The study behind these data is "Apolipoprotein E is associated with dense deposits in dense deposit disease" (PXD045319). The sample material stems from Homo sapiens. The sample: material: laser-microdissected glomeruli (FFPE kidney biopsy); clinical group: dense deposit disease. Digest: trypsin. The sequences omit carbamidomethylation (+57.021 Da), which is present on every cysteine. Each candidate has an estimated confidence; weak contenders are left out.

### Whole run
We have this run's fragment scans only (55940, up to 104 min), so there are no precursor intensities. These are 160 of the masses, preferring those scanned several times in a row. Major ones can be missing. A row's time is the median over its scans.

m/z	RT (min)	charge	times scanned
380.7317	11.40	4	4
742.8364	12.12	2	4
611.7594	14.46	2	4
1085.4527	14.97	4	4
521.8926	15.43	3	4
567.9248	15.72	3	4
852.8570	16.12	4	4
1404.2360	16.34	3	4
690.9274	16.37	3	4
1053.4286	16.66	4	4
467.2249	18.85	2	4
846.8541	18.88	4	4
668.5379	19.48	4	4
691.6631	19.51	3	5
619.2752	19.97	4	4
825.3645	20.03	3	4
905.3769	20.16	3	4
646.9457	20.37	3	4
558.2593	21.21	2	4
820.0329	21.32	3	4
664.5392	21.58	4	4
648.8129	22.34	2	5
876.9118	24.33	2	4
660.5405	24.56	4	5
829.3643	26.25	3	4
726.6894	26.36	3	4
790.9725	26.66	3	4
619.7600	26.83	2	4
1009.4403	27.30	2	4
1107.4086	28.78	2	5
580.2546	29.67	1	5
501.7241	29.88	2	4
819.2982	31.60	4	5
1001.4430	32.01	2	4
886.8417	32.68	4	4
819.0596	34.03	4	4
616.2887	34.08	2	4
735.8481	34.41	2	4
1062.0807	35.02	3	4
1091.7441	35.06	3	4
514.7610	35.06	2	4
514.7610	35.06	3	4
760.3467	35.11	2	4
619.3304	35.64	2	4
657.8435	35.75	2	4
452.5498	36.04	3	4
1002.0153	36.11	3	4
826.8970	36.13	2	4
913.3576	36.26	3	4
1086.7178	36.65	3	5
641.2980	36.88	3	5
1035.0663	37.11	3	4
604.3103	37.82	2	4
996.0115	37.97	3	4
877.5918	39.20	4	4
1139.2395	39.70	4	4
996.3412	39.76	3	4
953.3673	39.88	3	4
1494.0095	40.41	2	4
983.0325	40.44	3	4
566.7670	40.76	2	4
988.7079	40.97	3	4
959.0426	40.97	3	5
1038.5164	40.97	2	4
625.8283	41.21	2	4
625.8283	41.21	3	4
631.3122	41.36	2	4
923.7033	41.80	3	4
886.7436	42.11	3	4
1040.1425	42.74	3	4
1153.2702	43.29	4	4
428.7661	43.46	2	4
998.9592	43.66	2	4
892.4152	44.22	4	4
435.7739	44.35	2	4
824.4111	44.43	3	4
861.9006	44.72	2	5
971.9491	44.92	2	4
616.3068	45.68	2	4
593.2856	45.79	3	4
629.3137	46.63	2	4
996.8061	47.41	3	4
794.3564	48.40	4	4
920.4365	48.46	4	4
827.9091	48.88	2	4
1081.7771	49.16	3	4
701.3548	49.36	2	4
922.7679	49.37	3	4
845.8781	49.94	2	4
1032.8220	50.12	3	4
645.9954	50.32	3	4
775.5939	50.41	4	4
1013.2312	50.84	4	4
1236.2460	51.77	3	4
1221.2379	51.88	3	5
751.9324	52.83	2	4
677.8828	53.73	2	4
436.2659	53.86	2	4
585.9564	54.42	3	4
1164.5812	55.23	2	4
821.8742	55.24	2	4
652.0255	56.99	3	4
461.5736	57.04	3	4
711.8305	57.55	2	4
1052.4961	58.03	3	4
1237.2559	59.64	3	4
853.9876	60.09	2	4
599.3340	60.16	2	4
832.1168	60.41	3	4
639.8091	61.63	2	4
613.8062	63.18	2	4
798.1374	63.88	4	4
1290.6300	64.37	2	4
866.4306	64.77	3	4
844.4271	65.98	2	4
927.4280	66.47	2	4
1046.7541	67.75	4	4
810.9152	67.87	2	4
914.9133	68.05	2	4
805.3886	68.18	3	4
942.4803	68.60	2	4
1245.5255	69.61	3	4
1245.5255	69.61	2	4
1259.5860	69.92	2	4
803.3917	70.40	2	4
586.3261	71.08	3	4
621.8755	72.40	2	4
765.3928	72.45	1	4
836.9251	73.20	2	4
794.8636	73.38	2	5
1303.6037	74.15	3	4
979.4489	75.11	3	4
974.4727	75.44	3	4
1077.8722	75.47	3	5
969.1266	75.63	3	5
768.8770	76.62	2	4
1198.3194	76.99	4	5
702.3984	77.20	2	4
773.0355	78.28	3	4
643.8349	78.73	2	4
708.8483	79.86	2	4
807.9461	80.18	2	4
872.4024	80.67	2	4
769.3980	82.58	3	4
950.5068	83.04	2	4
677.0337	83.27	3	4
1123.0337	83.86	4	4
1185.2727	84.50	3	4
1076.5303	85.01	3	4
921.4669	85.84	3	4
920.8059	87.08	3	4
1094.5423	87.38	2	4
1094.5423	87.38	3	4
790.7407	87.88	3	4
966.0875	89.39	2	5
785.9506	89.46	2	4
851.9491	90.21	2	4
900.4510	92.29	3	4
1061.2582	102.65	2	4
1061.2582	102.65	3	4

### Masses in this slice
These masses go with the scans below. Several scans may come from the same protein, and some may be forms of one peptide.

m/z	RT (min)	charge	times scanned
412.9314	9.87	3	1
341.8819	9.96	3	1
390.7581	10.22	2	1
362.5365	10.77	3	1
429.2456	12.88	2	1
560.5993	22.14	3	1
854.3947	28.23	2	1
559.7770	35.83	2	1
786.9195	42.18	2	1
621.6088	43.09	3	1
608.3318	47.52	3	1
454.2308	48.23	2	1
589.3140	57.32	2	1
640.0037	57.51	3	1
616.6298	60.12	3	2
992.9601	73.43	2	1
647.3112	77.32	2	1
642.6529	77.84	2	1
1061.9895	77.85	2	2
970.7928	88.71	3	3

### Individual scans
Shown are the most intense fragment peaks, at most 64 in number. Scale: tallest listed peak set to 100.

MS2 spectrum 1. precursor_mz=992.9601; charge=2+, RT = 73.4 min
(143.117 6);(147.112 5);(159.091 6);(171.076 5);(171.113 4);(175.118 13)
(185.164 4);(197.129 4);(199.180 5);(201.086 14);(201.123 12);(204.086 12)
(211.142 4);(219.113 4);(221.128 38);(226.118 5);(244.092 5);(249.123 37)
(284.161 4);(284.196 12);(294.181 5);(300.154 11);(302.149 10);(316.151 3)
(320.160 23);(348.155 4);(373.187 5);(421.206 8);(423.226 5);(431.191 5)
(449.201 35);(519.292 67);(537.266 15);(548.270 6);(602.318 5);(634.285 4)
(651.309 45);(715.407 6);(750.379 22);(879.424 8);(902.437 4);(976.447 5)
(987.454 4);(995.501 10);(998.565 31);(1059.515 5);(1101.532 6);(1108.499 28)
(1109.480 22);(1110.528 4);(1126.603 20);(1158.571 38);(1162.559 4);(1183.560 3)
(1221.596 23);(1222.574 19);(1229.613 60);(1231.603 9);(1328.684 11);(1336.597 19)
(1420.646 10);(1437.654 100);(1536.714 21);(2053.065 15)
Peptide call: TFAEVTDLDNEVNNM(+31.99)LK
How sure: 0.90
Protein: Laminin subunit gamma-1 (LAMC1, P11047)
Fragment assignments:
y1 147.11
int. AE 201.09
int. VT 201.12
int. FA 219.11
a2 221.13
int. NE 244.09
b2 249.12
int. AEV 300.15
b3-H2O 302.15
int. VTD 316.15
b3 320.16
int. FAE 348.16
a4 421.21
y3 423.23
b4-H2O 431.19
b4 449.20
y4 537.27
b5 548.27
y5-NH3 634.29
y5 651.31
y6 750.38
y7 879.42
y8-NH3 976.45
y9 1108.50
y11 1336.60
y12 1437.65
y13 1536.71

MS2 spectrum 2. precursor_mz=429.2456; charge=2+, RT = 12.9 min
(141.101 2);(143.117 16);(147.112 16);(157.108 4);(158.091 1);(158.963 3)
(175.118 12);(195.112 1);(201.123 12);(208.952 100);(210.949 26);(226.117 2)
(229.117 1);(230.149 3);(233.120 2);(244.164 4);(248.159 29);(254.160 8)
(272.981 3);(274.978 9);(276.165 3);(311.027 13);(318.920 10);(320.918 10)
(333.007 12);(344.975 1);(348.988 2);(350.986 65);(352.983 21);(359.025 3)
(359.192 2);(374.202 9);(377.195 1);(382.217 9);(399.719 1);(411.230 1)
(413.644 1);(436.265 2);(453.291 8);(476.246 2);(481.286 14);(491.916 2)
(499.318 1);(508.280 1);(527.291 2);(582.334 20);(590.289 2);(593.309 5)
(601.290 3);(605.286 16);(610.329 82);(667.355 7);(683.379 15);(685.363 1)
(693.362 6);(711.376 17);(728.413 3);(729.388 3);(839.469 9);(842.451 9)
Peptide call: RPQVETK
How sure: 0.99
Protein: Raftlin (RFTN1, Q14699) (or a close relative)
Fragment assignments:
y1 147.11
y2-H2O 230.15
y2 248.16
b2 254.16
y3-H2O 359.19
b3 382.22
a4 453.29
b4 481.29
a5 582.33
b5 610.33
a6 683.38
b6-H2O 693.36
b6 711.38

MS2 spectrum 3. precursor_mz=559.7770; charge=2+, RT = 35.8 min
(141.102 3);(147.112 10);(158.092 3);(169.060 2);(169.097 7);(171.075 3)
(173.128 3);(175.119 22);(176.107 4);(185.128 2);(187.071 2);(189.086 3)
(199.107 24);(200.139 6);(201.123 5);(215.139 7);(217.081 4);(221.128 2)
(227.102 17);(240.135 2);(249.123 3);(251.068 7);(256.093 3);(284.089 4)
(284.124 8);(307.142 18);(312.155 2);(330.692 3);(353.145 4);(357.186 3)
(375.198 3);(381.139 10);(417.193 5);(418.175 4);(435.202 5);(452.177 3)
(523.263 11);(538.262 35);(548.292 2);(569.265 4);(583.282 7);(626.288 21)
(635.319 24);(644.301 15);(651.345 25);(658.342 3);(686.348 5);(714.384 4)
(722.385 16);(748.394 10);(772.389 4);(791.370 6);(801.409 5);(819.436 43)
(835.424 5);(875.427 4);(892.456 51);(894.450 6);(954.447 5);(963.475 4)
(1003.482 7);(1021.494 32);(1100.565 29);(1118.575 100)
Peptide call: PEGSLSLQCK
How sure: 0.99
Protein: Laminin subunit gamma-1 (LAMC1, P11047)
Fragment assignments:
y1 147.11
a2 199.11
b2 227.10
b3 284.12
y2 307.14
b4-H2O 353.15
y3-H2O 417.19
y3-NH3 418.18
y3 435.20
y4 548.29
y5 635.32
y6 748.39
y7 835.42
y8-NH3 875.43
y8 892.46
b9-H2O 954.45
y9-H2O 1003.48
y9 1021.49

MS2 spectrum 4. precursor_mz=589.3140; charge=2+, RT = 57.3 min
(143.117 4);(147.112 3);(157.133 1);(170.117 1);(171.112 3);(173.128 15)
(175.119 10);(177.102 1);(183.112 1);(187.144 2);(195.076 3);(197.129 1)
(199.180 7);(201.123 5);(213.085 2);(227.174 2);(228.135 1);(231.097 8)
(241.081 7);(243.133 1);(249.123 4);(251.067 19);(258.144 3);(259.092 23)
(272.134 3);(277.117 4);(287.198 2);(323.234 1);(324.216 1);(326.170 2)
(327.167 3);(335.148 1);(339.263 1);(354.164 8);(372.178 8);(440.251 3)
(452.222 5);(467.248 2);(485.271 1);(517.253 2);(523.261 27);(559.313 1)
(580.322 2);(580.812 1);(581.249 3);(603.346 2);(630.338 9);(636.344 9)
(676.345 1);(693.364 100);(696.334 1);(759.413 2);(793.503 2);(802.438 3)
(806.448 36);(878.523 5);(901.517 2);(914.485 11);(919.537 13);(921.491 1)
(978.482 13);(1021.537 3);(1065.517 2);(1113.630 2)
Peptide call: EELIGIAYNR
How sure: 0.99
Protein: Fermitin family homolog 2 (FERMT2, Q96AC1)
Fragment assignments:
int. IG-CO 143.12
int. IG 171.11
y1 175.12
int. LI-CO 199.18
int. LI 227.17
a2 231.10
b2-H2O 241.08
int. EL 243.13
b2 259.09
y2-NH3 272.13
b3-H2O 354.16
b3 372.18
y3 452.22
b4-H2O 467.25
y4 523.26
y5 636.34
y6-NH3 676.35
y6 693.36
y7 806.45
y8 919.54

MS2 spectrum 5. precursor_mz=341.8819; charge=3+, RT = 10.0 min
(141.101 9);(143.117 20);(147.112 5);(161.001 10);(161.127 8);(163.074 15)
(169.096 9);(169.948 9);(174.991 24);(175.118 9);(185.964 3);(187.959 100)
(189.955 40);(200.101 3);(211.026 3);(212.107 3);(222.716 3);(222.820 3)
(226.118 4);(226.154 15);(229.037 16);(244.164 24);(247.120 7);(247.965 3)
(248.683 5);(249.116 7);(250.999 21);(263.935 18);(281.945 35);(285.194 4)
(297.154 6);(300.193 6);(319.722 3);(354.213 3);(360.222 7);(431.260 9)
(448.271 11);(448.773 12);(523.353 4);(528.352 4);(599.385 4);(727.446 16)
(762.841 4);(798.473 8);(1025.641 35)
Peptide call: KPAGAAK(+27.99)KPK
How sure: 0.60
Next best: KPAGAAKK(+27.99)PK, 0.30
The fragments leave the site open.
Protein: Histone H1.4 (H1-4, P10412) (or a close relative)
Fragment assignments, taking the likeliest candidate:
y1 147.11
b4-NH3^2 169.10
b2 226.15
y2 244.16
y5^2 300.19
b4 354.21
y9^2 448.27
y9^2 M+1 448.77
y4 528.35
y5 599.39
y7 727.45
y8 798.47

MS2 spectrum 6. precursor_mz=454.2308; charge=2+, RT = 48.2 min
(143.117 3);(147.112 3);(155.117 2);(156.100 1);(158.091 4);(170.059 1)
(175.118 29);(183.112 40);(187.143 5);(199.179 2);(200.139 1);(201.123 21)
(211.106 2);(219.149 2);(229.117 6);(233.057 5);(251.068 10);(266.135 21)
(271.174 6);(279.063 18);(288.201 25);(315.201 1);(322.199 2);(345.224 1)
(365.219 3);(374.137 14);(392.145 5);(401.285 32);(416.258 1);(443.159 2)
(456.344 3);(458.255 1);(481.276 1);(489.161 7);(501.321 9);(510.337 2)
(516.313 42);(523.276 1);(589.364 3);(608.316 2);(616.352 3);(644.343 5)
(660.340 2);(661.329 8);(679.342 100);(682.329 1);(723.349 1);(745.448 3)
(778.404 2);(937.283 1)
Peptide call: EVM(+31.99)DLLR
How sure: 0.90
Protein: Laminin subunit gamma-1 (LAMC1, P11047)
Fragment assignments:
y1-NH3 158.09
y1 175.12
a2 201.12
b2-H2O 211.11
b2 229.12
int. M(+31.99)D-CO 251.07
y2-NH3 271.17
int. M(+31.99)D 279.06
y2 288.20
b3-H2O 374.14
b3 392.15
y3 401.29
b4-H2O 489.16
y4 516.31
y5-H2O 661.33
y5 679.34
y6 778.40

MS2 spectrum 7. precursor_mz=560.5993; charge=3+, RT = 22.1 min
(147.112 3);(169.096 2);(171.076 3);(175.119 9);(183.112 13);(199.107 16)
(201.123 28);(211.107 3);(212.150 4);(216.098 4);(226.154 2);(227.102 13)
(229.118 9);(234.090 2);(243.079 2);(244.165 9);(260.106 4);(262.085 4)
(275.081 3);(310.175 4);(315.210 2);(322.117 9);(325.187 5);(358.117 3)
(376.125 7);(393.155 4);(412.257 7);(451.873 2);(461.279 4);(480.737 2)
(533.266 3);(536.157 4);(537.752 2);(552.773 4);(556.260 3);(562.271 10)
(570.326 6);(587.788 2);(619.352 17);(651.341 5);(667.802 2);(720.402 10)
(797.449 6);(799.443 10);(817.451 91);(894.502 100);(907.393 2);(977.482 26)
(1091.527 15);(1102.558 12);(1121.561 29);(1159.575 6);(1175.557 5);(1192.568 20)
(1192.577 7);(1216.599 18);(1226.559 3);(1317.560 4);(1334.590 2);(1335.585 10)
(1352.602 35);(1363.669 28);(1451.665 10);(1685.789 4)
Peptide call: EVVCTNCPTGTTGKR
How sure: 0.99
Protein: Laminin subunit gamma-1 (LAMC1, P11047)
Fragment assignments:
y1 175.12
int. PT 199.11
a2 201.12
b2-H2O 211.11
int. TN 216.10
b2 229.12
int. CT-CO 234.09
int. VC 260.11
int. CT 262.09
int. NC 275.08
y6^2 310.18
int. CTN-H2O 358.12
int. CTN 376.13
y4 461.28
y9-NH3^2 480.74
int. CTNC 536.16
y10-NH3^2 537.75
y11-H2O^2 587.79
y6 619.35
y12-H2O^2 667.80
y7 720.40
y8-H2O 799.44
y8 817.45
y9 977.48
y10 1091.53
y11-NH3 1175.56
y11 1192.58
y12-H2O 1334.59
y12-NH3 1335.59
y12 1352.60
y13 1451.67

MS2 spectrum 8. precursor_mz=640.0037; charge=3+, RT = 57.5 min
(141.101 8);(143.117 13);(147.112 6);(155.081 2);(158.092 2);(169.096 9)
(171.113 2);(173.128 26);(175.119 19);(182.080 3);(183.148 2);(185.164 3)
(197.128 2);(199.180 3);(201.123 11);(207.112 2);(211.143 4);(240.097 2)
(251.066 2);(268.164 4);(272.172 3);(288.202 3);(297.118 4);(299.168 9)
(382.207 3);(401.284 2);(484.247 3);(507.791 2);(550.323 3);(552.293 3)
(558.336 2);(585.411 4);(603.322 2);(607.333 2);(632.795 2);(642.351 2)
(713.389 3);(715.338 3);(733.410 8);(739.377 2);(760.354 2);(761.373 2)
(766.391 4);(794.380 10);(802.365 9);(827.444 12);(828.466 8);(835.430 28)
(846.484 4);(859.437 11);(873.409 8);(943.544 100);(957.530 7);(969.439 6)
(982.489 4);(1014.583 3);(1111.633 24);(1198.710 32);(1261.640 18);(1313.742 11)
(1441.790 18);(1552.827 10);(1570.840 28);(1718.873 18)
Peptide call: SLM(+15.99)EQDVK(+14.02)ENEALLLR
How sure: 0.90
Protein: Fermitin family homolog 2 (FERMT2, Q96AC1)
Fragment assignments:
y1-NH3 158.09
a2 173.13
y1 175.12
b2 201.12
y2 288.20
y3 401.28
y9^2 550.32
y5 585.41
y14-CH4SO^2 827.44
y14^2 859.44
y8 957.53
y10 1198.71
y11 1313.74
y12 1441.79
y13-H2O 1552.83
y13 1570.84

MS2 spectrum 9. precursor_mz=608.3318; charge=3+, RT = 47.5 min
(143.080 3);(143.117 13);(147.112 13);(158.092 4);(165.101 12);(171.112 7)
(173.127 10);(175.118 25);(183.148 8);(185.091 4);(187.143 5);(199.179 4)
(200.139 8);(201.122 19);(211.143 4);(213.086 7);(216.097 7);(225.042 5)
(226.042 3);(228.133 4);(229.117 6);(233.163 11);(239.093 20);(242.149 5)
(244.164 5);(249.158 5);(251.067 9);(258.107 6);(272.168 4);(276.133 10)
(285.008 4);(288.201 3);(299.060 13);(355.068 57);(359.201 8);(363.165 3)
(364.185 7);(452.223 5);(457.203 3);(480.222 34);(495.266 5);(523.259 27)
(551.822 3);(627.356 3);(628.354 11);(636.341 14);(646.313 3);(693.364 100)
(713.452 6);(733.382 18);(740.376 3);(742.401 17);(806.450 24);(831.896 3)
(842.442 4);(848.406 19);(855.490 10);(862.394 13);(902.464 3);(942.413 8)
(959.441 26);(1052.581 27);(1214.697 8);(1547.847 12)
Against scan 4, this peptide measures about 645.36 Da heavier. The peaks in common include that scan's y1, y3, y4, y5, y6 and y7.
Peptide call: FQGGKKEELIGIAYNR
How sure: 0.90
Protein: Fermitin family homolog 2 (FERMT2, Q96AC1)
Fragment assignments:
y1-NH3 158.09
y1 175.12
int. GIA 242.15
b2 276.13
y3 452.22
y4 523.26
b6-H2O 628.35
y5 636.34
y6 693.36
y7 806.45
y14 1547.85

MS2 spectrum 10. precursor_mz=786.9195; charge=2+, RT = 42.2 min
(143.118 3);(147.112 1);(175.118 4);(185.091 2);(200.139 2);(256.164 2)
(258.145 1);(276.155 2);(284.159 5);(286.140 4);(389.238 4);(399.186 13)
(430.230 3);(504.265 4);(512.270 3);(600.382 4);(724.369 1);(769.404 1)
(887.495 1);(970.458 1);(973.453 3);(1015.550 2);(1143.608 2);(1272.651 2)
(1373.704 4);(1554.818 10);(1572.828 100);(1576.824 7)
Peptide call: GK(+14.02)TEQQTADQLLAR
How sure: 0.90
Protein: Laminin subunit gamma-1 (LAMC1, P11047)
Fragment assignments:
y1 175.12
b2 200.14
b3-NH3 284.16
b4 430.23
y5 600.38
y8 887.50
b9 973.45
y9 1015.55
y10 1143.61
y11 1272.65
y12 1373.70
parent 1572.83

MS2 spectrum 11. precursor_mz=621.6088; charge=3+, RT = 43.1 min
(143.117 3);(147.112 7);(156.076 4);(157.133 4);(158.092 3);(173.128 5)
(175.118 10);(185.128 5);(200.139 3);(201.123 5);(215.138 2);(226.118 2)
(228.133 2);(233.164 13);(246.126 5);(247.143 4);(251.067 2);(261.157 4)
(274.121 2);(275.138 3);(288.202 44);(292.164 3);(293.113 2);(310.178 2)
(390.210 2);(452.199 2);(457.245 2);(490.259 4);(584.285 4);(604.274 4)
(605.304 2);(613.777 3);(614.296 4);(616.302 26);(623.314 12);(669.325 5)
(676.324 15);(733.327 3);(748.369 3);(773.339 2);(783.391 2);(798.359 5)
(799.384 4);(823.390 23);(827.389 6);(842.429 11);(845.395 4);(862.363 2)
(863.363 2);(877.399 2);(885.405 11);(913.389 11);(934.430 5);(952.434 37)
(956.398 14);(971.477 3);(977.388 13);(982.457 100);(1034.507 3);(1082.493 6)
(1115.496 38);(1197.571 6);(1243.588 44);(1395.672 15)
Peptide call: AKDQNESLDEEM(+15.99)FYK
How sure: 0.90
Protein: Fermitin family homolog 2 (FERMT2, Q96AC1)
Fragment assignments:
y1 147.11
b2 200.14
y2 310.18
y3 457.25
y4 604.27
y5-CH4SO 669.33
y5 733.33
b7 773.34
y6 862.36
y6 M+1 863.36
y7-CH4SO 913.39
y7 977.39
Likely also present: KYEFGESDLR (2+), giving y1 175.12, y2 288.20, b2 292.16, y4 490.26, y6 676.32, y7 823.39, y8 952.43, b8 956.40, y9 1115.50

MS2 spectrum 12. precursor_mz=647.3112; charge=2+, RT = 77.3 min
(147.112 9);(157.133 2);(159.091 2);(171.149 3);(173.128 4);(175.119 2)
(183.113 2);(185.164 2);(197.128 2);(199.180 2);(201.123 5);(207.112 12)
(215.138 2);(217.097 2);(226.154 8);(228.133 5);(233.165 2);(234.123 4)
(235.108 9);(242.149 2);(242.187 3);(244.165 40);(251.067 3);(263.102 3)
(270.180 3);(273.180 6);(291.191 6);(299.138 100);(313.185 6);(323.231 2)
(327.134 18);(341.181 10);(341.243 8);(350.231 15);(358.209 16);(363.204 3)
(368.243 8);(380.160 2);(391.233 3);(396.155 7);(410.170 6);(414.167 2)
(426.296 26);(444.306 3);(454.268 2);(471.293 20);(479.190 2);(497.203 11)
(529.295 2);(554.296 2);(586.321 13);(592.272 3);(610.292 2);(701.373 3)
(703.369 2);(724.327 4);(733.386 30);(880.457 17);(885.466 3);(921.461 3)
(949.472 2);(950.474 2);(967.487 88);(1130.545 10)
Peptide call: YYSFFDLNPK
How sure: 0.99
Protein: Fermitin family homolog 2 (FERMT2, Q96AC1) (or a close relative)
Fragment assignments:
y1 147.11
int. SF-CO 207.11
int. SF-H2O 217.10
y2-H2O 226.15
int. LN 228.13
int. SF 235.11
y2 244.17
int. FD 263.10
a2 299.14
b2 327.13
y3-NH3 341.18
y3 358.21
b3-H2O 396.16
int. FFD 410.17
b3 414.17
y4-NH3 454.27
y4 471.29
int. SFFD 497.20
y5 586.32
y6 733.39
y7 880.46
y8-H2O 949.47
y8-NH3 950.47
y8 967.49
y9 1130.55

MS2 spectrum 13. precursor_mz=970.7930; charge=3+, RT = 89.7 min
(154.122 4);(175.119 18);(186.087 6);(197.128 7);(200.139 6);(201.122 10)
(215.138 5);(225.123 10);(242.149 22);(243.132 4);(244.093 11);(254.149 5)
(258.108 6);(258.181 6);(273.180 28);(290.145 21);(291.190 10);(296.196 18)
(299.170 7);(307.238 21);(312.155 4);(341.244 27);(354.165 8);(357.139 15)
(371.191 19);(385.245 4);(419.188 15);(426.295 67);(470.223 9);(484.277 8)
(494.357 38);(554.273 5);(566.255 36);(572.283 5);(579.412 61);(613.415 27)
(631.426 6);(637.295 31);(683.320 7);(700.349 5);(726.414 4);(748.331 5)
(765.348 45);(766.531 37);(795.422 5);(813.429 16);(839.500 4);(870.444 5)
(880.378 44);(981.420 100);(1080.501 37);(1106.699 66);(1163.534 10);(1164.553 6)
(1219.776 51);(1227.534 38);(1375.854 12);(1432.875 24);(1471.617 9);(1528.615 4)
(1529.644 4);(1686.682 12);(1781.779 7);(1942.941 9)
Peptide call: LQELESLIANLGTGDEM(+15.99)VTDQAFEDR
How sure: 0.99
Protein: Laminin subunit gamma-1 (LAMC1, P11047)
Fragment assignments:
y1 175.12
int. AN 186.09
int. SL 201.12
int. EL-CO 215.14
b2-NH3 225.12
b2 242.15
int. EL 243.13
int. DQ 244.09
int. QE 258.11
y2 290.15
int. IAN 299.17
b3-NH3 354.17
b3 371.19
int. SLIA 385.25
y3 419.19
b4 484.28
y4 566.26
y5 637.30
b6-NH3 683.32
b6 700.35
y6-NH3 748.33
y6 765.35
b7-H2O 795.42
b7 813.43
y7 880.38
y8 981.42
y9 1080.50
y10-CH4SO 1163.53
y10 1227.53
y12 1471.62
y13 1528.62
y15 1686.68
y16-H2O 1781.78

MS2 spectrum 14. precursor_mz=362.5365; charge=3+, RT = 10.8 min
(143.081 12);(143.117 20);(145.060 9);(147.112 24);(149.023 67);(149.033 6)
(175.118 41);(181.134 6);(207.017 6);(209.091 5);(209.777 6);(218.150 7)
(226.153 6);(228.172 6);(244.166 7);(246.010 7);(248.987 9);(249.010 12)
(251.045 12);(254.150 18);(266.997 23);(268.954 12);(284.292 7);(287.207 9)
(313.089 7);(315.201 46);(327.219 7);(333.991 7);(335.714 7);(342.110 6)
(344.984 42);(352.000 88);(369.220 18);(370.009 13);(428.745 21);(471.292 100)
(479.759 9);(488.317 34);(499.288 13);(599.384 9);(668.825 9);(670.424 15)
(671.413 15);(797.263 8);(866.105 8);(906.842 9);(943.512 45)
Peptide call: AASGEAKPK(+27.99)AK
How sure: 0.90
Protein: Histone H1.4 (H1-4, P10412) (or a close relative)
Fragment assignments:
b2 143.08
y1 147.11
y2 218.15
y6^2 335.71
y8^2 428.75
y4 471.29
y5 599.38
y6 670.42
y9 943.51

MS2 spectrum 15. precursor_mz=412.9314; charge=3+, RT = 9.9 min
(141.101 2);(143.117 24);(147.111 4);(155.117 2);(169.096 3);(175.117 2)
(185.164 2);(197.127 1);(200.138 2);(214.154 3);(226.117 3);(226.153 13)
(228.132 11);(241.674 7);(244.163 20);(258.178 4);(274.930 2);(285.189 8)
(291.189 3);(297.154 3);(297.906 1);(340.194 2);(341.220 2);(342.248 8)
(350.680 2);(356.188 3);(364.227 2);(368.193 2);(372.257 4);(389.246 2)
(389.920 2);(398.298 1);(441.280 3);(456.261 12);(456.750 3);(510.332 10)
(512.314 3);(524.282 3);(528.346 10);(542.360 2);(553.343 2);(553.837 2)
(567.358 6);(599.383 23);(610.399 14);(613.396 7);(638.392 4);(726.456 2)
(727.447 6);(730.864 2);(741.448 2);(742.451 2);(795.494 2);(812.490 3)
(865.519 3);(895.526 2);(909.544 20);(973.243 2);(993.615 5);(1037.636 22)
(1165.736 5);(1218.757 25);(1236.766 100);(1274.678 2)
Peptide call: AKKPAGAAK(+42.01)KPK
How sure: 0.90
Protein: Histone H1.4 (H1-4, P10412)
Fragment assignments:
imm(K(ac)) 143.12
y1 147.11
b2 200.14
int. PAG 226.12
y2-H2O 226.15
y2 244.16
int. PAGA 297.15
int. PAGAA 368.19
y3 372.26
y11^3 389.25
int. AAK(+42.01)K 441.28
y4 542.36
b6 553.34
y5 613.40
y7 741.45
y8 812.49
b9 865.52
y9 909.54
b10 993.62
y10 1037.64
y11 1165.74
parent 1236.77

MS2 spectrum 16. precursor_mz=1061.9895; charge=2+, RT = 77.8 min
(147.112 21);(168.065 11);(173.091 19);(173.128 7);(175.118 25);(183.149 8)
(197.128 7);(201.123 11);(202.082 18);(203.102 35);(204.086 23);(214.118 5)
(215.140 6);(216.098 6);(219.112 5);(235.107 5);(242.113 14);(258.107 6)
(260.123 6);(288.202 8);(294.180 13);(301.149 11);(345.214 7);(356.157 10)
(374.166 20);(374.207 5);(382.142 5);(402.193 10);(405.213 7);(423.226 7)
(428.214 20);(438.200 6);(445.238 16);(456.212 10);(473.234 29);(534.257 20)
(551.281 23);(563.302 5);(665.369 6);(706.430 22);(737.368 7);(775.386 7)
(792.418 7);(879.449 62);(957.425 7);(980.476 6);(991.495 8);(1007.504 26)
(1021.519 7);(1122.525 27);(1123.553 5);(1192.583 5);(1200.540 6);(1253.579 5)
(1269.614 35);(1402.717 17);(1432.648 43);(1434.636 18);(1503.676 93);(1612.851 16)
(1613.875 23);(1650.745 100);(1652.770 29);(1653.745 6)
Peptide call: ATSNVFAM(+31.99)FDQSQIQEFK
How sure: 0.90
Protein: Myosin regulatory light chain 12A (MYL12A, P19105) (or a close relative)
Fragment assignments:
y1 147.11
b2 173.09
int. SN 202.08
int. NV 214.12
int. QS 216.10
int. FA 219.11
b3-H2O 242.11
int. QE 258.11
b3 260.12
y2 294.18
int. SNV 301.15
b4-H2O 356.16
b4 374.17
int. FAM(+31.99) 382.14
y3-H2O 405.21
y3 423.23
a5 445.24
b5-NH3 456.21
b5 473.23
y4-NH3 534.26
y4 551.28
y6-NH3 775.39
y6 792.42
y7 879.45
y8 1007.50
y9 1122.53
y10 1269.61
y11 1432.65
y12 1503.68
y13 1650.75

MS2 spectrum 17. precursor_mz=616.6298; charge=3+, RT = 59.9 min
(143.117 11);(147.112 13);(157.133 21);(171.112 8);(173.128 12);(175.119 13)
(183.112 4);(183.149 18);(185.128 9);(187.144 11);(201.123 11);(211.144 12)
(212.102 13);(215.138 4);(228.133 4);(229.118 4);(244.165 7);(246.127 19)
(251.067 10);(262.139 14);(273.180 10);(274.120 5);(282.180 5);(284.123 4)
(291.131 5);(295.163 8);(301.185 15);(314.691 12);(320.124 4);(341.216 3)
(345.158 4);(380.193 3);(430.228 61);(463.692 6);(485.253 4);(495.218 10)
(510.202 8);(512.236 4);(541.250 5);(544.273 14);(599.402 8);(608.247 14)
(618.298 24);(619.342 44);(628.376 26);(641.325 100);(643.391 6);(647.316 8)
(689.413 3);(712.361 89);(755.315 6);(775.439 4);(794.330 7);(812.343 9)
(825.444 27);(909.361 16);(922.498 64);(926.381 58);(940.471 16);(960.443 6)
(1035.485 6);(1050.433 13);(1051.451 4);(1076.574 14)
Peptide call: CKDGFFGNPLAPNPADK
How sure: 0.99
Protein: Laminin subunit gamma-1 (LAMC1, P11047)
Fragment assignments:
y1 147.11
int. LA-CO 157.13
int. PL-CO 183.15
int. LA 185.13
int. PL 211.14
int. NP 212.10
y2 262.14
int. PLA 282.18
int. PAD 284.12
int. DGF 320.12
int. APNP 380.19
y4 430.23
b8^2 463.69
int. PNPAD 495.22
y5 544.27
b5 608.25
y6 641.33
y7 712.36
b6 755.32
b7-H2O 794.33
b7 812.34
y8 825.44
b8-NH3 909.36
y9 922.50
b8 926.38

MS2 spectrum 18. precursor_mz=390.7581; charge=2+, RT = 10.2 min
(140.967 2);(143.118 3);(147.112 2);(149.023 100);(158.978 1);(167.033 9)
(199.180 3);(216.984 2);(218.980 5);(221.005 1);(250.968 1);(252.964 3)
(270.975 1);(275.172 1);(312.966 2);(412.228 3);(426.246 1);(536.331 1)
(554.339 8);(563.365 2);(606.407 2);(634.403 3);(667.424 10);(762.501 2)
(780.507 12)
Peptide call: ILK(+14.02)HGAK
How sure: 0.90
Protein: Myosin regulatory light chain 12A (MYL12A, P19105) (or a close relative)
Fragment assignments:
y1 147.11
a2 199.18
y3 275.17
y4 412.23
y5 554.34
b5 563.37
a6 606.41
b6 634.40
y6 667.42
parent 780.51

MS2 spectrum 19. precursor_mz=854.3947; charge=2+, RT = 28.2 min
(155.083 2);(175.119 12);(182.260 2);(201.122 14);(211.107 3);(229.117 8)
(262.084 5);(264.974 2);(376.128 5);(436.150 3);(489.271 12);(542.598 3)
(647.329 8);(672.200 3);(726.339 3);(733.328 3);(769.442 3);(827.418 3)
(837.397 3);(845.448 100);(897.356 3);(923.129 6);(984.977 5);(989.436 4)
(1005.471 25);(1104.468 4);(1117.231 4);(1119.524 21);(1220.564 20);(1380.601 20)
Relative to scan 7, the neutral mass is about 28.00 Da heavier. Recurring here: scan 7's b2 and y1. Moved by the same mass: that scan's y4 to 489.27, y8 to 845.45, y9 to 1005.47, y10 to 1119.52, y11 to 1220.56.
Peptide call: EVVCTNCPTGTTGK(+27.99)R
How sure: 0.90
Protein: Laminin subunit gamma-1 (LAMC1, P11047)
Fragment assignments:
y1 175.12
a2 201.12
b2-H2O 211.11
b2 229.12
int. CT 262.08
int. CTN 376.13
y4 489.27
y8 845.45
y9 1005.47
y10 1119.52
y11 1220.56
y12 1380.60

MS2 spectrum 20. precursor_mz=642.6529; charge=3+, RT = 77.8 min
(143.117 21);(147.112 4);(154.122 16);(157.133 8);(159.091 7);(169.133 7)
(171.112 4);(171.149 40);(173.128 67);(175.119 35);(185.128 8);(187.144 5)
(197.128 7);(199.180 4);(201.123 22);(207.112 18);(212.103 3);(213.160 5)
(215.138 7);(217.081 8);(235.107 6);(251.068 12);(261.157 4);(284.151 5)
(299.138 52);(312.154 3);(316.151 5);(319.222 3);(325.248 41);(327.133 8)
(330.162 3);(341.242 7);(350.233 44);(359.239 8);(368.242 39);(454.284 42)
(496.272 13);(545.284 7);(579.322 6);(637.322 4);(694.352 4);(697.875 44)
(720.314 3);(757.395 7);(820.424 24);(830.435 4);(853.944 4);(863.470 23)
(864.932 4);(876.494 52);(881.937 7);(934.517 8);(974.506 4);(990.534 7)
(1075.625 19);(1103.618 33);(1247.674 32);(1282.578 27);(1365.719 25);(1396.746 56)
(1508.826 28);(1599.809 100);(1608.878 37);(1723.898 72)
Against scan 12, the neutral mass is about 632.33 Da heavier. Shared peaks include that scan's b2. Moved by the same mass: scan 12's y2 to 876.49 (y7 here), y3 to 990.53 (y8 here), y4 to 1103.62 (y9 here), y6 to 1365.72 (y11 here), y8 to 1599.81 (y13 here).
Peptide call: YYSFFDLNPK(+14.02)YDAIR
How sure: 0.85
Next best: anything else, 0.15
Protein: Fermitin family homolog 2 (FERMT2, Q96AC1)
Fragment assignments:
y1 175.12
a2 299.14
b2 327.13
y3 359.24
y5 637.32
y7 876.49
y14^2 881.94
y8 990.53
y9 1103.62
y11 1365.72
y13 1599.81

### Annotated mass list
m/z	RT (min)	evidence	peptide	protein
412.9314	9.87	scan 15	AKKPAGAAK(+42.01)KPK	H1-4
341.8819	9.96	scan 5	KPAGAAK(+27.99)KPK (site uncertain)	H1-4 (or a close relative)
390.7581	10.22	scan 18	ILK(+14.02)HGAK	MYL12A (or a close relative)
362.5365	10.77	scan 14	AASGEAKPK(+27.99)AK	H1-4 (or a close relative)
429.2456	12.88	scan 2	RPQVETK	RFTN1 (or a close relative)
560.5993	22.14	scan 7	EVVCTNCPTGTTGKR	LAMC1
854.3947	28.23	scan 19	EVVCTNCPTGTTGK(+27.99)R	LAMC1
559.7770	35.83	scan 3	PEGSLSLQCK	LAMC1
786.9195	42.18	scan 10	GK(+14.02)TEQQTADQLLAR	LAMC1
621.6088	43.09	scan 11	AKDQNESLDEEM(+15.99)FYK	FERMT2
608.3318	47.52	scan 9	FQGGKKEELIGIAYNR	FERMT2
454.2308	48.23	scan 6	EVM(+31.99)DLLR	LAMC1
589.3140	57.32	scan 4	EELIGIAYNR	FERMT2
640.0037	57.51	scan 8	SLM(+15.99)EQDVK(+14.02)ENEALLLR	FERMT2
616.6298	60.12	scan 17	CKDGFFGNPLAPNPADK	LAMC1
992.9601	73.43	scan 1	TFAEVTDLDNEVNNM(+31.99)LK	LAMC1
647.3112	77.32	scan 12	YYSFFDLNPK	FERMT2 (or a close relative)
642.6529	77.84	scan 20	YYSFFDLNPK(+14.02)YDAIR	FERMT2
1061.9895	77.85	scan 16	ATSNVFAM(+31.99)FDQSQIQEFK	MYL12A (or a close relative)
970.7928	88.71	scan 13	LQELESLIANLGTGDEM(+15.99)VTDQAFEDR	LAMC1

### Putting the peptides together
- Scans 1, 3, 6, 7, 10, 13, 17 and 19: 7 peptides of Laminin subunit gamma-1 (LAMC1, P11047). These scans cover residues 789-803, 864-880, 987-996, 1049-1074, 1081-1087, 1328-1341 and 1450-1466 of its 1609 residues.
- Scans 4, 8, 9, 11, 12 and 20: 6 peptides of Fermitin family homolog 2 (FERMT2, Q96AC1). These scans cover residues 258-273, 276-290, 577-592 and 660-674 of its 680 residues. 1 of the peptides could also come from a close relative.
- Scans 5, 14 and 15: 3 peptides of Histone H1.4 (H1-4, P10412). These scans cover residues 111-121 and 128-139 of its 219 residues. 2 of the peptides could also come from a close relative.
- Scans 16 and 18: 2 peptides of Myosin regulatory light chain 12A (MYL12A, P19105). These scans cover residues 17-34 and 161-167 of its 171 residues. Each could also come from a close relative.